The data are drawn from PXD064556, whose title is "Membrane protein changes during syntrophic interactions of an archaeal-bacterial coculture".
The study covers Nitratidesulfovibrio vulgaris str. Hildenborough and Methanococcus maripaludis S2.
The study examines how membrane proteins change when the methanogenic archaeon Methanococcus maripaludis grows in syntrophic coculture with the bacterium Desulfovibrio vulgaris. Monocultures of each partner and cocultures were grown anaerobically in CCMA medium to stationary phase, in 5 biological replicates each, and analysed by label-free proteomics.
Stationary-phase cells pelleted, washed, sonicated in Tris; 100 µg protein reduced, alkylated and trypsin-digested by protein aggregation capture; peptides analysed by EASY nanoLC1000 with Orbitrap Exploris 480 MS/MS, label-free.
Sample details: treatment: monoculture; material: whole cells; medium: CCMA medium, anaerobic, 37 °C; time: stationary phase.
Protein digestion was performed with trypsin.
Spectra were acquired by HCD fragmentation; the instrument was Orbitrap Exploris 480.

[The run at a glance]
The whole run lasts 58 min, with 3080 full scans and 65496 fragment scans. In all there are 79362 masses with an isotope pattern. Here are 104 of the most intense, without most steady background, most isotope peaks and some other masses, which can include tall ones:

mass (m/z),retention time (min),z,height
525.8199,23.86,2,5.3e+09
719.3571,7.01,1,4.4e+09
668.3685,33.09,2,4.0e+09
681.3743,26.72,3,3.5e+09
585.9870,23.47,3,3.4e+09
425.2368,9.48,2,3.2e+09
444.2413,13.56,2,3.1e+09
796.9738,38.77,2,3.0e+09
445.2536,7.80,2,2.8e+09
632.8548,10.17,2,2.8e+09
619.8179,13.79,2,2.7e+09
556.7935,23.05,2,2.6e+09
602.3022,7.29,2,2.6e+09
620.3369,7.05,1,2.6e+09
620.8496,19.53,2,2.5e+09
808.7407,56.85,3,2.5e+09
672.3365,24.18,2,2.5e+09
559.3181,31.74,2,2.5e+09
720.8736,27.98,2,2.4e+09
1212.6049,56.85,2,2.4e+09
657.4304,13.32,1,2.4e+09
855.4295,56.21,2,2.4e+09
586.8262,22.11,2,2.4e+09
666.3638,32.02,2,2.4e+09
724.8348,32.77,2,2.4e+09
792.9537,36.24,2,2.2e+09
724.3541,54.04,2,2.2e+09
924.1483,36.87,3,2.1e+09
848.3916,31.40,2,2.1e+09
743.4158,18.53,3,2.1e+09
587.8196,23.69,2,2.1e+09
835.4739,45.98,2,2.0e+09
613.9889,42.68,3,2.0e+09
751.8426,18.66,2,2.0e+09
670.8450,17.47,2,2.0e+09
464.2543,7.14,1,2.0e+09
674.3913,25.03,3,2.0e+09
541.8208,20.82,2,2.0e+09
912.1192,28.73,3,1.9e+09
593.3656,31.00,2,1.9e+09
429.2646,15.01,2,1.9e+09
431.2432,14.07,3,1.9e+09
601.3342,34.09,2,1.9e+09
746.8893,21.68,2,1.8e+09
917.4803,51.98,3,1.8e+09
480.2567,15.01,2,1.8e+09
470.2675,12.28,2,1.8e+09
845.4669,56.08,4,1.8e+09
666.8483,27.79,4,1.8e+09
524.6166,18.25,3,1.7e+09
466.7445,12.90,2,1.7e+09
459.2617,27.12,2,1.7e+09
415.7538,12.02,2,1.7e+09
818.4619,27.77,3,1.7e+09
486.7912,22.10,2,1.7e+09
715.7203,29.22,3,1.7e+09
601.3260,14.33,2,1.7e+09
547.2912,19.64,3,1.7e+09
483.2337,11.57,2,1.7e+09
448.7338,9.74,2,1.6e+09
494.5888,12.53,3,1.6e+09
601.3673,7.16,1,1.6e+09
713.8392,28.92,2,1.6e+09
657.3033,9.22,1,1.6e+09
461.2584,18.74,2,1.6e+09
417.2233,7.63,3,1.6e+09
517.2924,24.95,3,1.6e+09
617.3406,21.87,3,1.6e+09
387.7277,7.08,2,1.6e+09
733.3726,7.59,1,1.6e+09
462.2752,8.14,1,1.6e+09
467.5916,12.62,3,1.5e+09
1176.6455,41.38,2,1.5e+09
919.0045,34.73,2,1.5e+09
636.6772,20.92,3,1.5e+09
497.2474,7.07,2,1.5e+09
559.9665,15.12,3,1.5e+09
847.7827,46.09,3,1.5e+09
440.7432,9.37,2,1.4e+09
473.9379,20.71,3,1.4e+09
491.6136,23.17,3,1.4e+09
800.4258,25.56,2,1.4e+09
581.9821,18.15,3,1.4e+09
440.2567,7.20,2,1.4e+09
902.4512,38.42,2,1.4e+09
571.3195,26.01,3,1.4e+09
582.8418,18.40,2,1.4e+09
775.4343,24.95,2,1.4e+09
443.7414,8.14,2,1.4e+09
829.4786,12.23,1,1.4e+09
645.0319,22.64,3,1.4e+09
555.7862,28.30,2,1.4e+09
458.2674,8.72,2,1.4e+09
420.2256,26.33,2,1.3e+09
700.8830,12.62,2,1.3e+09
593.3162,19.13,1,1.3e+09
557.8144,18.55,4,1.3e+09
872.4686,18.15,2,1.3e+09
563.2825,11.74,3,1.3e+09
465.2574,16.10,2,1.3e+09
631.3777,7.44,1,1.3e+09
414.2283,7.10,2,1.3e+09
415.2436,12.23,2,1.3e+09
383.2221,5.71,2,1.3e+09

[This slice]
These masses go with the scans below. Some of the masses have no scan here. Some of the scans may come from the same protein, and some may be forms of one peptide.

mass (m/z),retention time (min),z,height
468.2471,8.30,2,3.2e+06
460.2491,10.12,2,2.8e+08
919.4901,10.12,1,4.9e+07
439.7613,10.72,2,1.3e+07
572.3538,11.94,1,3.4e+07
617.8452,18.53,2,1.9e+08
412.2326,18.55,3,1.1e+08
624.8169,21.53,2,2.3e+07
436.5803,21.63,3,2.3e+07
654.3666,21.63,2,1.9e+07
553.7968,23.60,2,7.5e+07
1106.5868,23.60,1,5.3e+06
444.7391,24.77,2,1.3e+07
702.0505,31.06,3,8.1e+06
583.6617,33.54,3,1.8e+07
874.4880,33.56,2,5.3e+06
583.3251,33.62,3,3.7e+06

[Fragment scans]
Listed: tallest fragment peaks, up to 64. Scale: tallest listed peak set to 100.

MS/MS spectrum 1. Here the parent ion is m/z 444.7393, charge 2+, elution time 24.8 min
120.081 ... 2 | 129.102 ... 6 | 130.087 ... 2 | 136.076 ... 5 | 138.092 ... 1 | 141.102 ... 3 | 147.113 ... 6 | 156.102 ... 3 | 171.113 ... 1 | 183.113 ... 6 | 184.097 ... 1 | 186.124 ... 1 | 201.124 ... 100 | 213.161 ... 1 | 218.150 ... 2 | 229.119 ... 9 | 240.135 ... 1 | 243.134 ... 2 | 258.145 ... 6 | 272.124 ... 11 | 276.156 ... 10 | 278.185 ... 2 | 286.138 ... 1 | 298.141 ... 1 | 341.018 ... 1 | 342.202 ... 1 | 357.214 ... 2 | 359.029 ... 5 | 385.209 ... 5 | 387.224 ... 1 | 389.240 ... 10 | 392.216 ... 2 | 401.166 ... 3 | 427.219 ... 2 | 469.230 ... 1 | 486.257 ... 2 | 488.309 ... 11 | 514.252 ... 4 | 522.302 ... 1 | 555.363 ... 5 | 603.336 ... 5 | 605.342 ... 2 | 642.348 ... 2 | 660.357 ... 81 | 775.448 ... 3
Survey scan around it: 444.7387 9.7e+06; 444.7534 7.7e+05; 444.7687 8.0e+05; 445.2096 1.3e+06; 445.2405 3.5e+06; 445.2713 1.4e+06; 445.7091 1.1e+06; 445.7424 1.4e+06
Candidate sequences:
1. DLGDVLEK - confident, 99%
From: Phosphoribosylaminoimidazole-succinocarboxamide synthase (purC, Q6LZT3)
Assigned peaks:
y1: 147.113
y2: 276.156
y3: 389.240
y4: 488.309
y5: 603.336
y6: 660.357
y7^2+: 387.224
b2: 229.119
b3: 286.138
b4: 401.166
y1-18: 129.102
y1-17: 130.087
y6-18: 642.348
a2: 201.124
a3: 258.145
LG internal: 171.113
VL internal: 213.161
LE internal: 243.134
GDV internal: 272.124
VLE internal: 342.202
LGDV internal: 385.209

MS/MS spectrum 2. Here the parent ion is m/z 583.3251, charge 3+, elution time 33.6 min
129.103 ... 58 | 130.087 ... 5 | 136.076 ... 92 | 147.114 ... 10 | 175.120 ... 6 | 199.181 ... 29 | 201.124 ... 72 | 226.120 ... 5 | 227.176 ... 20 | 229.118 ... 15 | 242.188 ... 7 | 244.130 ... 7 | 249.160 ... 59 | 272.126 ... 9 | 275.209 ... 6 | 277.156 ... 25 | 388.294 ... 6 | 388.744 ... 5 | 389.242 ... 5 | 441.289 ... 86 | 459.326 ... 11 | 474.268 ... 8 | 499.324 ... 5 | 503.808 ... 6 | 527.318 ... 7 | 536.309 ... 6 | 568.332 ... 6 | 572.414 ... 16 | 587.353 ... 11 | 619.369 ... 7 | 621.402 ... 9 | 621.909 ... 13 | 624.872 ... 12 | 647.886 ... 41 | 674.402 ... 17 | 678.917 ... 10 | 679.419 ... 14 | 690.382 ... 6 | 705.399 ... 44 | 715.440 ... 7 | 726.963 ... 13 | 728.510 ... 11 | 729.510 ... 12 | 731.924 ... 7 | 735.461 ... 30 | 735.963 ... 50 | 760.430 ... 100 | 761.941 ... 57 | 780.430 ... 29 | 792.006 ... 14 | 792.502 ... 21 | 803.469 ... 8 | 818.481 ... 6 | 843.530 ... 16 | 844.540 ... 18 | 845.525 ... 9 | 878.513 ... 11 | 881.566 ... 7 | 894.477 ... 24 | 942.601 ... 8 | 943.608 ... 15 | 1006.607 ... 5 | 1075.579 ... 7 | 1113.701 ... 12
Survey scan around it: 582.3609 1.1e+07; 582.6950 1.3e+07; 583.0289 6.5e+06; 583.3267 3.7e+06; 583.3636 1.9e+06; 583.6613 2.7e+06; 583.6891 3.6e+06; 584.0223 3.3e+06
Candidate sequences:
1. DLGDVLEKYKIVAER - confident, 99%
From: Phosphoribosylaminoimidazole-succinocarboxamide synthase (purC, Q6LZT3)
Assigned peaks:
y1: 175.120
y4: 474.268
y5: 587.353
y6: 715.440
y7: 878.513
y8: 1006.607
y8^2+: 503.808
y9^2+: 568.332
y10^2+: 624.872
y11^2+: 674.402
y12^2+: 731.924
y13^2+: 760.430
b2: 229.118
a2: 201.124
GDV internal: 272.126
Y immonium: 136.076
Likely co-fragmented peptide: YLLDKGIVDGVLALKK [z=3] - y1 147.114, y2 275.209, b2 277.156, y3 388.294, y5 572.414, b6 690.382, y7 728.510, b7 803.469, y8 843.530, y9 942.601

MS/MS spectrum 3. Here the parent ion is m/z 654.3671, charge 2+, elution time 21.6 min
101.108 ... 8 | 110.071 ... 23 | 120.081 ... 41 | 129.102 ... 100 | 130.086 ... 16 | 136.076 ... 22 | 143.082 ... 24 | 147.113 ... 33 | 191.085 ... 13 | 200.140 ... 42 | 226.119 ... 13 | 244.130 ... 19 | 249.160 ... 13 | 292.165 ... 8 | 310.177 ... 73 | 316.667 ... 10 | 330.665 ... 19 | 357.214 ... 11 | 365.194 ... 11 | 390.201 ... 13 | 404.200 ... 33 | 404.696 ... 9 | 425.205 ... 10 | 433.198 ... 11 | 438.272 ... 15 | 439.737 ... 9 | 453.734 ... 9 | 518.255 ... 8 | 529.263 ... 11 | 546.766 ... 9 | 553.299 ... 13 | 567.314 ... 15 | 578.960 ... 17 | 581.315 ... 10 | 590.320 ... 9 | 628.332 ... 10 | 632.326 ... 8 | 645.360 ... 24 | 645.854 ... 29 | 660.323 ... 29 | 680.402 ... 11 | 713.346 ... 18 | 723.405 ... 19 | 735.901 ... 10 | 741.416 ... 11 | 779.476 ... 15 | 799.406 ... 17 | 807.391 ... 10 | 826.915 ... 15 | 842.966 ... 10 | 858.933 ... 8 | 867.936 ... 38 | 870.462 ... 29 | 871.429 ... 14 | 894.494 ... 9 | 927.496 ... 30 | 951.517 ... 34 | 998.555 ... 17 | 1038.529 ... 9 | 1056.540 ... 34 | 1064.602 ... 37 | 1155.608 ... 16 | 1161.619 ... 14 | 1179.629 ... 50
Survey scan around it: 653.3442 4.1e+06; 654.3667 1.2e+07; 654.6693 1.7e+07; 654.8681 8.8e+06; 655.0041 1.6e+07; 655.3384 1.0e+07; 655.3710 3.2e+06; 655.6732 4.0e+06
Candidate sequences:
1. KDLGDVLEKYK - confident, 99%
From: Phosphoribosylaminoimidazole-succinocarboxamide synthase (purC, Q6LZT3)
Assigned peaks:
y1: 147.113
y2: 310.177
y3: 438.272
y4: 567.314
y5: 680.402
y6: 779.476
y7: 894.494
y8: 951.517
y9: 1064.602
y10: 1179.629
y10^2+: 590.320
b2: 244.130
b3: 357.214
b5: 529.263
b6: 628.332
b7: 741.416
b8: 870.462
b9: 998.555
b10: 1161.619
b10^2+: 581.315
y1-18: 129.102
y1-17: 130.086
y2-18: 292.165
b2-18: 226.119
b7-18: 723.405
a1: 101.108
precursor-18^2+: 645.360
precursor-17^2+: 645.854
Y immonium: 136.076

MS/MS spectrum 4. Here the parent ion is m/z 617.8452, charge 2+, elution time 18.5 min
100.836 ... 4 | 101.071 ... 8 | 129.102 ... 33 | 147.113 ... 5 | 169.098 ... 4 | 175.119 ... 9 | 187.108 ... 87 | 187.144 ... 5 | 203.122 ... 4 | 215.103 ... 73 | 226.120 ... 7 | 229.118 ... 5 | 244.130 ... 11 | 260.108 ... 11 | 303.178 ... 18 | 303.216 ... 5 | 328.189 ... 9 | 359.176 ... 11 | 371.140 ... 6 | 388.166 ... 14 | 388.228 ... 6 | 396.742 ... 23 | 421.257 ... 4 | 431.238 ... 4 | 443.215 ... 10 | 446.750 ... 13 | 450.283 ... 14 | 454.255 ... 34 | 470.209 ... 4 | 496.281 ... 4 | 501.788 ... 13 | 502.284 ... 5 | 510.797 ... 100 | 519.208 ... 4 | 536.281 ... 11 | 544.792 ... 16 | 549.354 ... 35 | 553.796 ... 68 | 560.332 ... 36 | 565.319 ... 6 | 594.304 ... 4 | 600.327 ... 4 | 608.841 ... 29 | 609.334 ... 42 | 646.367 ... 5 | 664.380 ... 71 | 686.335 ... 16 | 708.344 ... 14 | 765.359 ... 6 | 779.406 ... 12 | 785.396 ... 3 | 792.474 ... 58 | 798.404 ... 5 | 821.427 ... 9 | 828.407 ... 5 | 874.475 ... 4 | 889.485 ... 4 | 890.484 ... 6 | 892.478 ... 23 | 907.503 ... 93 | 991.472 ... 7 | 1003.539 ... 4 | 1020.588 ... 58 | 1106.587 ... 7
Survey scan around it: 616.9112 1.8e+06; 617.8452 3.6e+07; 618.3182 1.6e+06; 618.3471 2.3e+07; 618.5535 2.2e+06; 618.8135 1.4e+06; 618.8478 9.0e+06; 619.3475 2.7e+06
Candidate sequences:
1. DVLDKDVFRK - confident, 99%
From: Phosphoribosylaminoimidazole-succinocarboxamide synthase (purC, Q6LZT3)
Assigned peaks:
y1: 147.113
y2: 303.216
y3: 450.283
y4: 549.354
y5: 664.380
y6: 792.474
y6^2+: 396.742
y7: 907.503
y7^2+: 454.255
y8: 1020.588
y8^2+: 510.797
y9^2+: 560.332
b2: 215.103
b3: 328.189
b4: 443.215
b6: 686.335
b9^2+: 544.792
y1-18: 129.102
y5-18: 646.367
y6-17^2+: 388.228
y7-18: 889.485
y8-18^2+: 501.788
y8-17^2+: 502.284
b9-17^2+: 536.281
a2: 187.108
precursor-18^2+: 608.841
precursor-17^2+: 609.334
LD internal: 229.118
DK internal: 244.130
Likely co-fragmented peptide: LTQALNYAAGGR [z=2] - y1 175.119, y5 431.238, y6 594.304, y7 708.344, y8 821.427

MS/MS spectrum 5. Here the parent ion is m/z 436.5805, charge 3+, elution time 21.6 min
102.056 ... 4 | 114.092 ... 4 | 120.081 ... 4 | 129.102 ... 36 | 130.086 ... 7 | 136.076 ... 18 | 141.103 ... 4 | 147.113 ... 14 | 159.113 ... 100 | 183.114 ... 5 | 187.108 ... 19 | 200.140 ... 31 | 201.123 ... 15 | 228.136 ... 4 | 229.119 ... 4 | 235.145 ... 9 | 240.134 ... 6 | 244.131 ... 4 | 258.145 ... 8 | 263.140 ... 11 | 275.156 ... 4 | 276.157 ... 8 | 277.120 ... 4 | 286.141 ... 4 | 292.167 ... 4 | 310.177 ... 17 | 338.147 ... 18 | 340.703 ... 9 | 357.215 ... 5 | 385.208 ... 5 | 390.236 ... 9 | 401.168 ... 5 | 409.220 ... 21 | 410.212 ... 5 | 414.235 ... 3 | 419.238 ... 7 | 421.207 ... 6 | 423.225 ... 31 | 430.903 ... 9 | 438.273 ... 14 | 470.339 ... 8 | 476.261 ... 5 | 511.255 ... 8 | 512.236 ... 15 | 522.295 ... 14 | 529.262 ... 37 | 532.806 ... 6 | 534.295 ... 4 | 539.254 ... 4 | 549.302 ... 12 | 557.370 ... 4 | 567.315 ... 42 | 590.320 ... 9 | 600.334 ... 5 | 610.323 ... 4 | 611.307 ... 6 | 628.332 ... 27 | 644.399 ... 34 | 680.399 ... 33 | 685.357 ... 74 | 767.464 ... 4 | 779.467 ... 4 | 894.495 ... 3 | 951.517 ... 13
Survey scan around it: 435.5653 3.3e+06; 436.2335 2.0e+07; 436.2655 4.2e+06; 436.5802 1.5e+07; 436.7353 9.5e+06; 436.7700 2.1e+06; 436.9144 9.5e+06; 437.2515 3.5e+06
The same neutral mass as scan 3, in a different charge state and at about the same time. The peaks in common include that scan's y2, y3, y4, y5, y6, y7, y8 and y10^2+.
Candidate sequences:
1. KDLGDVLEKYK - confident, 99%
From: Phosphoribosylaminoimidazole-succinocarboxamide synthase (purC, Q6LZT3)
Assigned peaks:
y1: 147.113
y2: 310.177
y3: 438.273
y4: 567.315
y5: 680.399
y5^2+: 340.703
y6: 779.467
y6^2+: 390.236
y7: 894.495
y8: 951.517
y8^2+: 476.261
y9^2+: 532.806
y10^2+: 590.320
b2: 244.131
b3: 357.215
b4: 414.235
b5: 529.262
b6: 628.332
y1-18: 129.102
y1-17: 130.086
y2-18: 292.167
y4-18: 549.302
y4-18^2+: 275.156
b5-18: 511.255
b5-17: 512.236
b6-18: 610.323
b6-17: 611.307
a6: 600.334
precursor-17^3+: 430.903
DLG internal: 286.141
LGDV internal: 385.208
DLGD internal: 401.168
EKY internal: 421.207
LEKY internal: 534.295
E immonium: 102.056
Y immonium: 136.076

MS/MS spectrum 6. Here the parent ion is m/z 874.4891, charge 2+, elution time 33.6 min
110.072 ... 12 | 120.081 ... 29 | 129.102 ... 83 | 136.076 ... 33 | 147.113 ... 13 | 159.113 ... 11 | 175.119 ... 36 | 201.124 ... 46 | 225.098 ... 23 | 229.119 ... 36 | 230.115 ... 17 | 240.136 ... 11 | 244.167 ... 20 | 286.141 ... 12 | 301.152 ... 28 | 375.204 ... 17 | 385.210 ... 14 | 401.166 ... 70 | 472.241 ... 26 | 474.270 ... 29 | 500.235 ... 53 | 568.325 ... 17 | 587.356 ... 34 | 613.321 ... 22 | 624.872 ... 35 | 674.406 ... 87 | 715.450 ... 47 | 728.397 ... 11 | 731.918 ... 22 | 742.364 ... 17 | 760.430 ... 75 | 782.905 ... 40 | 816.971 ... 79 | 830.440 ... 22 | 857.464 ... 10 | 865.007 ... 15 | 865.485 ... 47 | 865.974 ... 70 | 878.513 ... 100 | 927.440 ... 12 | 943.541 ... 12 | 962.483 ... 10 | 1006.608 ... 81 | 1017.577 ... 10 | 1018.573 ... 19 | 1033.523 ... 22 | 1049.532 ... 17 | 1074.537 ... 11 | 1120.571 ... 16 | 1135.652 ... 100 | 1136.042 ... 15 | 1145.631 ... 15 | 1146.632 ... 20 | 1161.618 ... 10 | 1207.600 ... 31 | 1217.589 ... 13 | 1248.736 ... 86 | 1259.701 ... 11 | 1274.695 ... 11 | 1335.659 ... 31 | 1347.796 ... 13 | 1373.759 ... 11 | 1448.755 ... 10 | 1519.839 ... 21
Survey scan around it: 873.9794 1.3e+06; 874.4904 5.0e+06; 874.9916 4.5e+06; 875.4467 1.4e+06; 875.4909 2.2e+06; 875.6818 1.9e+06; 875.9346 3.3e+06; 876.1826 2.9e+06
Same neutral mass as scan 2, in a different charge state and at about the same time. The peaks in common include scan 2's y6, y7, y8, y9^2+, y10^2+, y11^2+, y12^2+ and y13^2+.
Candidate sequences:
1. DLGDVLEKYKIVAER - confident, 99%
From: Phosphoribosylaminoimidazole-succinocarboxamide synthase (purC, Q6LZT3)
Assigned peaks:
y1: 175.119
y3: 375.204
y4: 474.270
y5: 587.356
y6: 715.450
y7: 878.513
y8: 1006.608
y9: 1135.652
y9^2+: 568.325
y10: 1248.736
y10^2+: 624.872
y11: 1347.796
y11^2+: 674.406
y12^2+: 731.918
y13: 1519.839
y13^2+: 760.430
y14^2+: 816.971
b2: 229.119
b3: 286.141
b4: 401.166
b5: 500.235
b6: 613.321
b7: 742.364
b9: 1033.523
b10: 1161.618
b11: 1274.695
b12: 1373.759
a2: 201.124
a5: 472.241
precursor-18^2+: 865.485
precursor-17^2+: 865.974
LGDV internal: 385.210
Y immonium: 136.076
Likely co-fragmented peptide: TQAIQSAAESTEMLLR [z=2] - b2 230.115, b3 301.152, y9 1049.532, y10 1120.571, y11 1207.600, y12 1335.659, y13 1448.755

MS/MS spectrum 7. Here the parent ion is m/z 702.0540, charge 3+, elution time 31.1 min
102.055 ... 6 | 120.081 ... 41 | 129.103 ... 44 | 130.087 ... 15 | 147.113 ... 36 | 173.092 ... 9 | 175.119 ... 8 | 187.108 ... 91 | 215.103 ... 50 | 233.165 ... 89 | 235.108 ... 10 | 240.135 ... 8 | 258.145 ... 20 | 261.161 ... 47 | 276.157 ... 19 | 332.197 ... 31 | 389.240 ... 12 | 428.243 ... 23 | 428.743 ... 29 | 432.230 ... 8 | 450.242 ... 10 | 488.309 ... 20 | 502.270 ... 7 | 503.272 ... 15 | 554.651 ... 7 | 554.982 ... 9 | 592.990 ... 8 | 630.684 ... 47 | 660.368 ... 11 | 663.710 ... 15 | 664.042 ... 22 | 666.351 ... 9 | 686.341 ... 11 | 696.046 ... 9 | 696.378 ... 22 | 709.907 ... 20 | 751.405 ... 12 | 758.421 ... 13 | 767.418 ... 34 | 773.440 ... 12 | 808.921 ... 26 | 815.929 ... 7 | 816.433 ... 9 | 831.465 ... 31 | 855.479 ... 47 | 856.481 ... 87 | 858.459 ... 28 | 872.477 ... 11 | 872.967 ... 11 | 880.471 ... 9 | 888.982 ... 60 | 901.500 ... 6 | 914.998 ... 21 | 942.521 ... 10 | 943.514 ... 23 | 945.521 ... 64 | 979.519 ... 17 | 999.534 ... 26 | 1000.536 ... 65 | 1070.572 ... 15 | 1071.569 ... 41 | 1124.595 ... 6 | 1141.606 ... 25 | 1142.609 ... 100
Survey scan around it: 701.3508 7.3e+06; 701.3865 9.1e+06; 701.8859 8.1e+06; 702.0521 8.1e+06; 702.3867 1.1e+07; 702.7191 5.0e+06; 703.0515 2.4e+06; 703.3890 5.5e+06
Compared with scan 4, the neutral mass is about 869.46 Da heavier. The peaks in common include that scan's b2, b6 and y1. Moved by the same mass, divided by the ion's charge: that scan's b9^2+ to 979.519 (b17^2+ here), y6^2+ to 831.465 (y14^2+ here), y7^2+ to 888.982 (y15^2+ here), y8^2+ to 945.521 (y16^2+ here).
Candidate sequences:
1. DVLDKDVFRKDLGDVLEK - confident, 99%
From: Phosphoribosylaminoimidazole-succinocarboxamide synthase (purC, Q6LZT3)
Assigned peaks:
y1: 147.113
y2: 276.157
y3: 389.240
y4: 488.309
y7: 773.440
y12^2+: 709.907
y13^2+: 767.418
y14^2+: 831.465
y15^2+: 888.982
y15^3+: 592.990
y16^2+: 945.521
y16^3+: 630.684
y17^3+: 663.710
b2: 215.103
b6: 686.341
b11^2+: 666.351
b13^2+: 751.405
b14^2+: 808.921
b15^2+: 858.459
b16^2+: 914.998
b17^2+: 979.519
y1-18: 129.103
y1-17: 130.087
y2-18: 258.145
y9-17: 999.534
y13-18^2+: 758.421
y15-17^2+: 880.471
b9-18: 1070.572
a2: 187.108
precursor-18^3+: 696.046
precursor-17^3+: 696.378
E immonium: 102.055
F immonium: 120.081
y17^3+ 13C: 664.042

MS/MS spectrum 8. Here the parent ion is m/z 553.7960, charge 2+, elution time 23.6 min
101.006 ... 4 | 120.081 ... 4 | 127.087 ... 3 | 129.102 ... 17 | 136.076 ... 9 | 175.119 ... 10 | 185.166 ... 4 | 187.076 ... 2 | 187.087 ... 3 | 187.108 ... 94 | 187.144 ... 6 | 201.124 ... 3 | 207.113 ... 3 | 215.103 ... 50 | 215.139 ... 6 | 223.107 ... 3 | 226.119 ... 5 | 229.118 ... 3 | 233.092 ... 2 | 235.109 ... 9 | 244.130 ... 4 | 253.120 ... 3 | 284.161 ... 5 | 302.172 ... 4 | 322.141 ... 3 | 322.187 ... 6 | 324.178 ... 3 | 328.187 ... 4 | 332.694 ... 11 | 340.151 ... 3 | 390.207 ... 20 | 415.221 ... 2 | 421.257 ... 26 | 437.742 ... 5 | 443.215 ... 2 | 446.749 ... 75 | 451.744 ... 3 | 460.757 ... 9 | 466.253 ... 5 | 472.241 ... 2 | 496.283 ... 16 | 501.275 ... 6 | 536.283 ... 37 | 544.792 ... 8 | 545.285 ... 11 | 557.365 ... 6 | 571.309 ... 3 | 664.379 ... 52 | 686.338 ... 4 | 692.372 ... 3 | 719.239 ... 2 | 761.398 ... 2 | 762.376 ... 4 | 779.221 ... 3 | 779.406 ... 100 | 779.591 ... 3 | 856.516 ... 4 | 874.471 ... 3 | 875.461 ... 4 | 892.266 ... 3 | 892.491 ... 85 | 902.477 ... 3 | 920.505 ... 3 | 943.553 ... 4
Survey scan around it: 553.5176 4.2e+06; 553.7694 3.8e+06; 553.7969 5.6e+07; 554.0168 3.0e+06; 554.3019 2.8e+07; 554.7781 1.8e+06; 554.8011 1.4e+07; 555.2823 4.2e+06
Relative to scan 4, the neutral mass is about 128.10 Da lighter. The peaks in common include scan 4's b2, b3, b4 and b6. Shifted by that mass: scan 4's y2 to 175.119 (y1 here), y3 to 322.187 (y2 here), y4 to 421.257 (y3 here), y5 to 536.283 (y4 here), y6 to 664.379 (y5 here).
Candidate sequences:
1. DVLDKDVFR - confident, 99%
From: Phosphoribosylaminoimidazole-succinocarboxamide synthase (purC, Q6LZT3)
Assigned peaks:
y1: 175.119
y2: 322.187
y3: 421.257
y4: 536.283
y5: 664.379
y5^2+: 332.694
y6: 779.406
y6^2+: 390.207
y7: 892.491
y7^2+: 446.749
y8^2+: 496.283
b2: 215.103
b3: 328.187
b4: 443.215
b5: 571.309
b6: 686.338
y5-17^2+: 324.178
y6-18: 761.398
y6-17: 762.376
y7-17: 875.461
y7-18^2+: 437.742
a2: 187.108
a4: 415.221
precursor-18^2+: 544.792
precursor-17^2+: 545.285
LD-28 internal: 201.124
LD internal: 229.118
DK internal: 244.130
LDKD internal: 472.241
F immonium: 120.081

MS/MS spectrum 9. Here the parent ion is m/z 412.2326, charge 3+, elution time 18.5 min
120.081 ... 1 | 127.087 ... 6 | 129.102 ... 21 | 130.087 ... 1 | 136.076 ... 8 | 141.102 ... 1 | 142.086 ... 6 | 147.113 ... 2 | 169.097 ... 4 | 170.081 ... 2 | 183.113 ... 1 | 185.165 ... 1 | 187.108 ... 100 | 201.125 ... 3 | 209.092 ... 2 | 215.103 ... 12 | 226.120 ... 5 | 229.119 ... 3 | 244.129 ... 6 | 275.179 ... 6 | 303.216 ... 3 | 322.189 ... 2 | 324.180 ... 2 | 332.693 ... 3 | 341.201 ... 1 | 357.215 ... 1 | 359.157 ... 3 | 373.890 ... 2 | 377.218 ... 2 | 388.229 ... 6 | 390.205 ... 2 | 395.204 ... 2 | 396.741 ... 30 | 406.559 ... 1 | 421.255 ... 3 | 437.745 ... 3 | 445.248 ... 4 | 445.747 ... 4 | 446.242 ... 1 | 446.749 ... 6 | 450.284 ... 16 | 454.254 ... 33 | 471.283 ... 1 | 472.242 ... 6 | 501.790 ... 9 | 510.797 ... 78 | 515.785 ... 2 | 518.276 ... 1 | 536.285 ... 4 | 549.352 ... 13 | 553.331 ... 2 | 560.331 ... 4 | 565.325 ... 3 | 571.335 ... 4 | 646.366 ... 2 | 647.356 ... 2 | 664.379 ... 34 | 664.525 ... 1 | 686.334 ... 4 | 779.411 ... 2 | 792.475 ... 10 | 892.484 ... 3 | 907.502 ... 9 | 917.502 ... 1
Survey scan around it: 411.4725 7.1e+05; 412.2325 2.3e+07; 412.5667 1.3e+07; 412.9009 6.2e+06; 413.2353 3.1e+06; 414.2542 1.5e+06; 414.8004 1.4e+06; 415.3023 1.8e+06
Same neutral mass as scan 4, at another charge and at about the same time. Recurring here: scan 4's y4, y5, y6, y6^2+, y7, y7^2+, y8^2+ and y9^2+.
Candidate sequences:
1. DVLDKDVFRK - confident, 99%
From: Phosphoribosylaminoimidazole-succinocarboxamide synthase (purC, Q6LZT3)
Assigned peaks:
y1: 147.113
y2: 303.216
y3: 450.284
y4: 549.352
y4^2+: 275.179
y5: 664.379
y5^2+: 332.693
y6: 792.475
y6^2+: 396.741
y7: 907.502
y7^2+: 454.254
y8^2+: 510.797
y9^2+: 560.331
y9^3+: 373.890
b2: 215.103
b6: 686.334
y1-18: 129.102
y1-17: 130.087
y5-18: 646.366
y5-17: 647.356
y5-17^2+: 324.180
y6-17^2+: 388.229
y7-18^2+: 445.248
y8-18^2+: 501.790
a2: 187.108
precursor-17^3+: 406.559
LD-28 internal: 201.125
LD internal: 229.119
DK internal: 244.129
LDK internal: 357.215
DKD internal: 359.157
LDKD internal: 472.242
DVFR internal: 518.276
F immonium: 120.081
y7-18^2+ 13C: 445.747

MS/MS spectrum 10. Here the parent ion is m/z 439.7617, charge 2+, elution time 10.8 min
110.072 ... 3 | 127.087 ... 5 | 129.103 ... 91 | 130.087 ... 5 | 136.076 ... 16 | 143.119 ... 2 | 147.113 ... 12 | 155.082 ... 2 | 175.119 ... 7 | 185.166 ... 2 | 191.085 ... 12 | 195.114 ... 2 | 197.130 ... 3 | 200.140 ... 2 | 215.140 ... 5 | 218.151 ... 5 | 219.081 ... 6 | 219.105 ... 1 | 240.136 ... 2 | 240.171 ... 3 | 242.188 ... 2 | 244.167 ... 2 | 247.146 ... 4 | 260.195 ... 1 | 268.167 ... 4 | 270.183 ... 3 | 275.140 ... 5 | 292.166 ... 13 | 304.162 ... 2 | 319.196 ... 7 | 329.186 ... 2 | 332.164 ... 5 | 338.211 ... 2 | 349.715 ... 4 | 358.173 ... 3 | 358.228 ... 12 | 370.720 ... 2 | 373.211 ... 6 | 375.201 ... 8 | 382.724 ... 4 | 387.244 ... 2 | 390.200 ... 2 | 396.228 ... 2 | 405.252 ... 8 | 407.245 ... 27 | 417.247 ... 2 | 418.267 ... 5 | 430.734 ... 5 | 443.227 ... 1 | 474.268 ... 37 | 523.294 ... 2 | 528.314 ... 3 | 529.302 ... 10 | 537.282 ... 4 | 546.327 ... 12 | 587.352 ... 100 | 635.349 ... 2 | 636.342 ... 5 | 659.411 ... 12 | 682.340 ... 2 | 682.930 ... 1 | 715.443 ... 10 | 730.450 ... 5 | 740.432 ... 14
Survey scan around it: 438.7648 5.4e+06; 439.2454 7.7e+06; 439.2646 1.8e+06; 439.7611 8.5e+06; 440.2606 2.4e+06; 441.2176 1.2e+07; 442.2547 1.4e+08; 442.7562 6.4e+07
Relative to scan 2, this peptide measures about 869.44 Da lighter. Recurring here: that scan's y1, y4, y5 and y6.
Candidate sequences:
1. YKIVAER - confident, 98%
From: Phosphoribosylaminoimidazole-succinocarboxamide synthase (purC, Q6LZT3)
Assigned peaks:
y1: 175.119
y2: 304.162
y3: 375.201
y4: 474.268
y5: 587.352
y6: 715.443
y6^2+: 358.228
b2: 292.166
b3: 405.252
y3-17: 358.173
y6-17^2+: 349.715
b2-17: 275.140
b3-18: 387.244
KI internal: 242.188
Y immonium: 136.076

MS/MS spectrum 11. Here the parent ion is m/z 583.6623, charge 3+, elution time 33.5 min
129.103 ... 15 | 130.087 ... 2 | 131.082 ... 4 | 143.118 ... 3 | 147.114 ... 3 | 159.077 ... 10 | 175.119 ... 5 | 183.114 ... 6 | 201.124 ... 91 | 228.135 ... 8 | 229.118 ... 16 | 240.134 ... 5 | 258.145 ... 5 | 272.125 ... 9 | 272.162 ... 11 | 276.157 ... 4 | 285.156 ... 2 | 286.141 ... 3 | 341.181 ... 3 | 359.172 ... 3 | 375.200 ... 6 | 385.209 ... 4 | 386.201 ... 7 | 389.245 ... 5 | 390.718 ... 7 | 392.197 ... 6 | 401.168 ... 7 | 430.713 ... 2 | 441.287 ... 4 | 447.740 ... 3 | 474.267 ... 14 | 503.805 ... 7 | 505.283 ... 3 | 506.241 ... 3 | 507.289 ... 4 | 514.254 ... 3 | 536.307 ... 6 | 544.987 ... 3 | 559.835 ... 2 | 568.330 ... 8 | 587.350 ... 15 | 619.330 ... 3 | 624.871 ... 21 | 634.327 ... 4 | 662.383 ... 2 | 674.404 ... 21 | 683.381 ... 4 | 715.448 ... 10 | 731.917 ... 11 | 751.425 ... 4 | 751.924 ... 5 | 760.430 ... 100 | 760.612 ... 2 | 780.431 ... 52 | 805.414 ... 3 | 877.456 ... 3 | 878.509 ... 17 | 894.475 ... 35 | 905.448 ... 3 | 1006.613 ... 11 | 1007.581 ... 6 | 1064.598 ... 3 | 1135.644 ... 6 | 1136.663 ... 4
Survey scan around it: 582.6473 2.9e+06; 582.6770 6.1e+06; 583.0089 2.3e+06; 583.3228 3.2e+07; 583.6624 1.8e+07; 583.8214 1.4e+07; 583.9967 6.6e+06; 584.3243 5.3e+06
Candidate sequences:
1. DLGDVLEKYKIVAER via the M+1 peak - confident, 99%
From: Phosphoribosylaminoimidazole-succinocarboxamide synthase (purC, Q6LZT3)
Assigned peaks:
y1: 175.119
y3: 375.200
y4: 474.267
y5: 587.350
y6: 715.448
y7: 878.509
y8: 1006.613
y8^2+: 503.805
y9: 1135.644
y9^2+: 568.330
y10^2+: 624.871
y11^2+: 674.404
y12^2+: 731.917
y13^2+: 760.430
y13^3+: 507.289
y14^3+: 544.987
b2: 229.118
b3: 286.141
b4: 401.168
y13-18^2+: 751.425
y13-17^2+: 751.924
a2: 201.124
a3: 258.145
GDV internal: 272.125
LGDV internal: 385.209

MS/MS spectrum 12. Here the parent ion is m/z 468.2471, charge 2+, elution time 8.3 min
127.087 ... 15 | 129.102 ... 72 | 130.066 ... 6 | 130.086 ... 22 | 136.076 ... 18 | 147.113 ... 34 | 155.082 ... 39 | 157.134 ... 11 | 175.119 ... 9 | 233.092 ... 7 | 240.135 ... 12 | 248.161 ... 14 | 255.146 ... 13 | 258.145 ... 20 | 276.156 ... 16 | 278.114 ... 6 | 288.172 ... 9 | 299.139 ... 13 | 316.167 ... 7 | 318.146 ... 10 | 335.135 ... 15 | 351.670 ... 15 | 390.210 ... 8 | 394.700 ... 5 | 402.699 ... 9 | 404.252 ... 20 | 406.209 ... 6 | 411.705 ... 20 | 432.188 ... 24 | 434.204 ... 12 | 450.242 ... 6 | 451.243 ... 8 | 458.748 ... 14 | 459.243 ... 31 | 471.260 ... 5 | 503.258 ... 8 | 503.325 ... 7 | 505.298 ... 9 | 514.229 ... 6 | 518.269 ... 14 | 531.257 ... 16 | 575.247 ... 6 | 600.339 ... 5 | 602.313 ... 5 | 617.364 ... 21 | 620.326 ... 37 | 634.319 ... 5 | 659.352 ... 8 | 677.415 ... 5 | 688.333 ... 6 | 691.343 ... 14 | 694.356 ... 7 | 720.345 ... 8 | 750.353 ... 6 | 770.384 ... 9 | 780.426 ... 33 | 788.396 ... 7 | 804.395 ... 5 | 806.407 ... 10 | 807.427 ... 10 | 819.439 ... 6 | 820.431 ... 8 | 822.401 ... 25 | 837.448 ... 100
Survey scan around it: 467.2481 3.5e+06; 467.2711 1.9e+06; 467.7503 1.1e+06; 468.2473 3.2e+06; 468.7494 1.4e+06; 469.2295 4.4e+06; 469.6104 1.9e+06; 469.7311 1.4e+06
Candidate sequences:
1. LW(ox)DKETK - fairly confident, 90%
From: Phosphoribosylaminoimidazole-succinocarboxamide synthase (purC, Q6LZT3)
Assigned peaks:
y1: 147.113
y2: 248.161
y4: 505.298
y5: 620.326
y6: 822.401
y6^2+: 411.705
b2: 316.167
b5: 688.333
y1-18: 129.102
y1-17: 130.086
y5-18: 602.313
y6-18: 804.395
y6-18^2+: 402.699
a2: 288.172
precursor-18^2+: 459.243
W(ox)DKE internal: 575.247

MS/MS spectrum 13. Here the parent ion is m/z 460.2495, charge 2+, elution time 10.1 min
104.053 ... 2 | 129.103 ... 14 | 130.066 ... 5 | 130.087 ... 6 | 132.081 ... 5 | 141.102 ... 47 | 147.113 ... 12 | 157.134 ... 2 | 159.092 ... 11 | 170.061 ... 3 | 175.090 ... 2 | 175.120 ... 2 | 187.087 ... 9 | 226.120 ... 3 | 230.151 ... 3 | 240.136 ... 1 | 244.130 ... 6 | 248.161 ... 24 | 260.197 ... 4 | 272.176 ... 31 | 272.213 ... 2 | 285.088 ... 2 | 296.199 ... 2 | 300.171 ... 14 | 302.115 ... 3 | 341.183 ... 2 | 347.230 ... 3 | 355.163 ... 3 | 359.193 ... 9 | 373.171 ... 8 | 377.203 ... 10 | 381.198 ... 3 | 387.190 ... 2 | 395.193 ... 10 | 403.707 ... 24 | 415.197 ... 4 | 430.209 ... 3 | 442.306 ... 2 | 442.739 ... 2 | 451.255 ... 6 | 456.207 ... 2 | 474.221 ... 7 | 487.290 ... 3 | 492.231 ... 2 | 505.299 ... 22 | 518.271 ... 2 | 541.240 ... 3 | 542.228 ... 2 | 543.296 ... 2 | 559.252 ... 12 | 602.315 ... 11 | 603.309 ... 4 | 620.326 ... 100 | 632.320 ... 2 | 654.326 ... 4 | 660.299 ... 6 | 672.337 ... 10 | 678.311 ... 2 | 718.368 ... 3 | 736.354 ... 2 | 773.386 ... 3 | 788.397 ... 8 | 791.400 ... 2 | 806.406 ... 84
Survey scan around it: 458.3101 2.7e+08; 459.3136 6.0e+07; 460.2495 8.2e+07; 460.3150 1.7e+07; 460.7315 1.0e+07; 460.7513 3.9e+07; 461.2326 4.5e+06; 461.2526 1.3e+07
Compared with scan 12, the neutral mass is about 16.00 Da lighter. The peaks in common include scan 12's y1, y2, y4 and y5. Shifted by that mass, divided by the ion's charge: scan 12's b2 to 300.171, b5 to 672.337, y6 to 806.406, y6^2+ to 403.707.
Candidate sequences:
1. LWDKETK - confident, 99%
From: Phosphoribosylaminoimidazole-succinocarboxamide synthase (purC, Q6LZT3)
Assigned peaks:
y1: 147.113
y2: 248.161
y3: 377.203
y4: 505.299
y5: 620.326
y6: 806.406
y6^2+: 403.707
b2: 300.171
b3: 415.197
b4: 543.296
b5: 672.337
b6: 773.386
y1-18: 129.103
y1-17: 130.087
y2-18: 230.151
y3-18: 359.193
y4-18: 487.290
y5-18: 602.315
y6-18: 788.397
y6-17^2+: 395.193
b5-18: 654.326
a2: 272.176
DK internal: 244.130
WD internal: 302.115
DKE-18 internal: 355.163
DKE internal: 373.171
WDK internal: 430.209
DKET internal: 474.221
WDKE internal: 559.252
W immonium: 159.092

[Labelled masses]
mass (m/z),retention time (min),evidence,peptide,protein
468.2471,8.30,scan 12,LW(ox)DKETK,purC
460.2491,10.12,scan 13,LWDKETK,purC
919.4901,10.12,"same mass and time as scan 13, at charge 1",LWDKETK,purC
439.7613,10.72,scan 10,YKIVAER,purC
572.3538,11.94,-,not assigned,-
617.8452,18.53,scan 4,DVLDKDVFRK,purC
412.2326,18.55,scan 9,DVLDKDVFRK,purC
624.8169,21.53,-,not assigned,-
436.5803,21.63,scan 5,KDLGDVLEKYK,purC
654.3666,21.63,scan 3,KDLGDVLEKYK,purC
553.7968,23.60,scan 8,DVLDKDVFR,purC
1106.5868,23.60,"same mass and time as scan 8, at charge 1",DVLDKDVFR,purC
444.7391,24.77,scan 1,DLGDVLEK,purC
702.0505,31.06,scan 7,DVLDKDVFRKDLGDVLEK,purC
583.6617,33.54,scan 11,DLGDVLEKYKIVAER via the M+1 peak,purC
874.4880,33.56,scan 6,DLGDVLEKYKIVAER,purC
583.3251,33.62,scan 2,DLGDVLEKYKIVAER,purC

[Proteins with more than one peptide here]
- Scans 1, 2, 3, 4, 5, 6, 7, 8, 9, 10, 11, 12 and 13: 8 peptides of Phosphoribosylaminoimidazole-succinocarboxamide synthase (purC, Q6LZT3). These scans cover residues 210-241 of its 246 residues.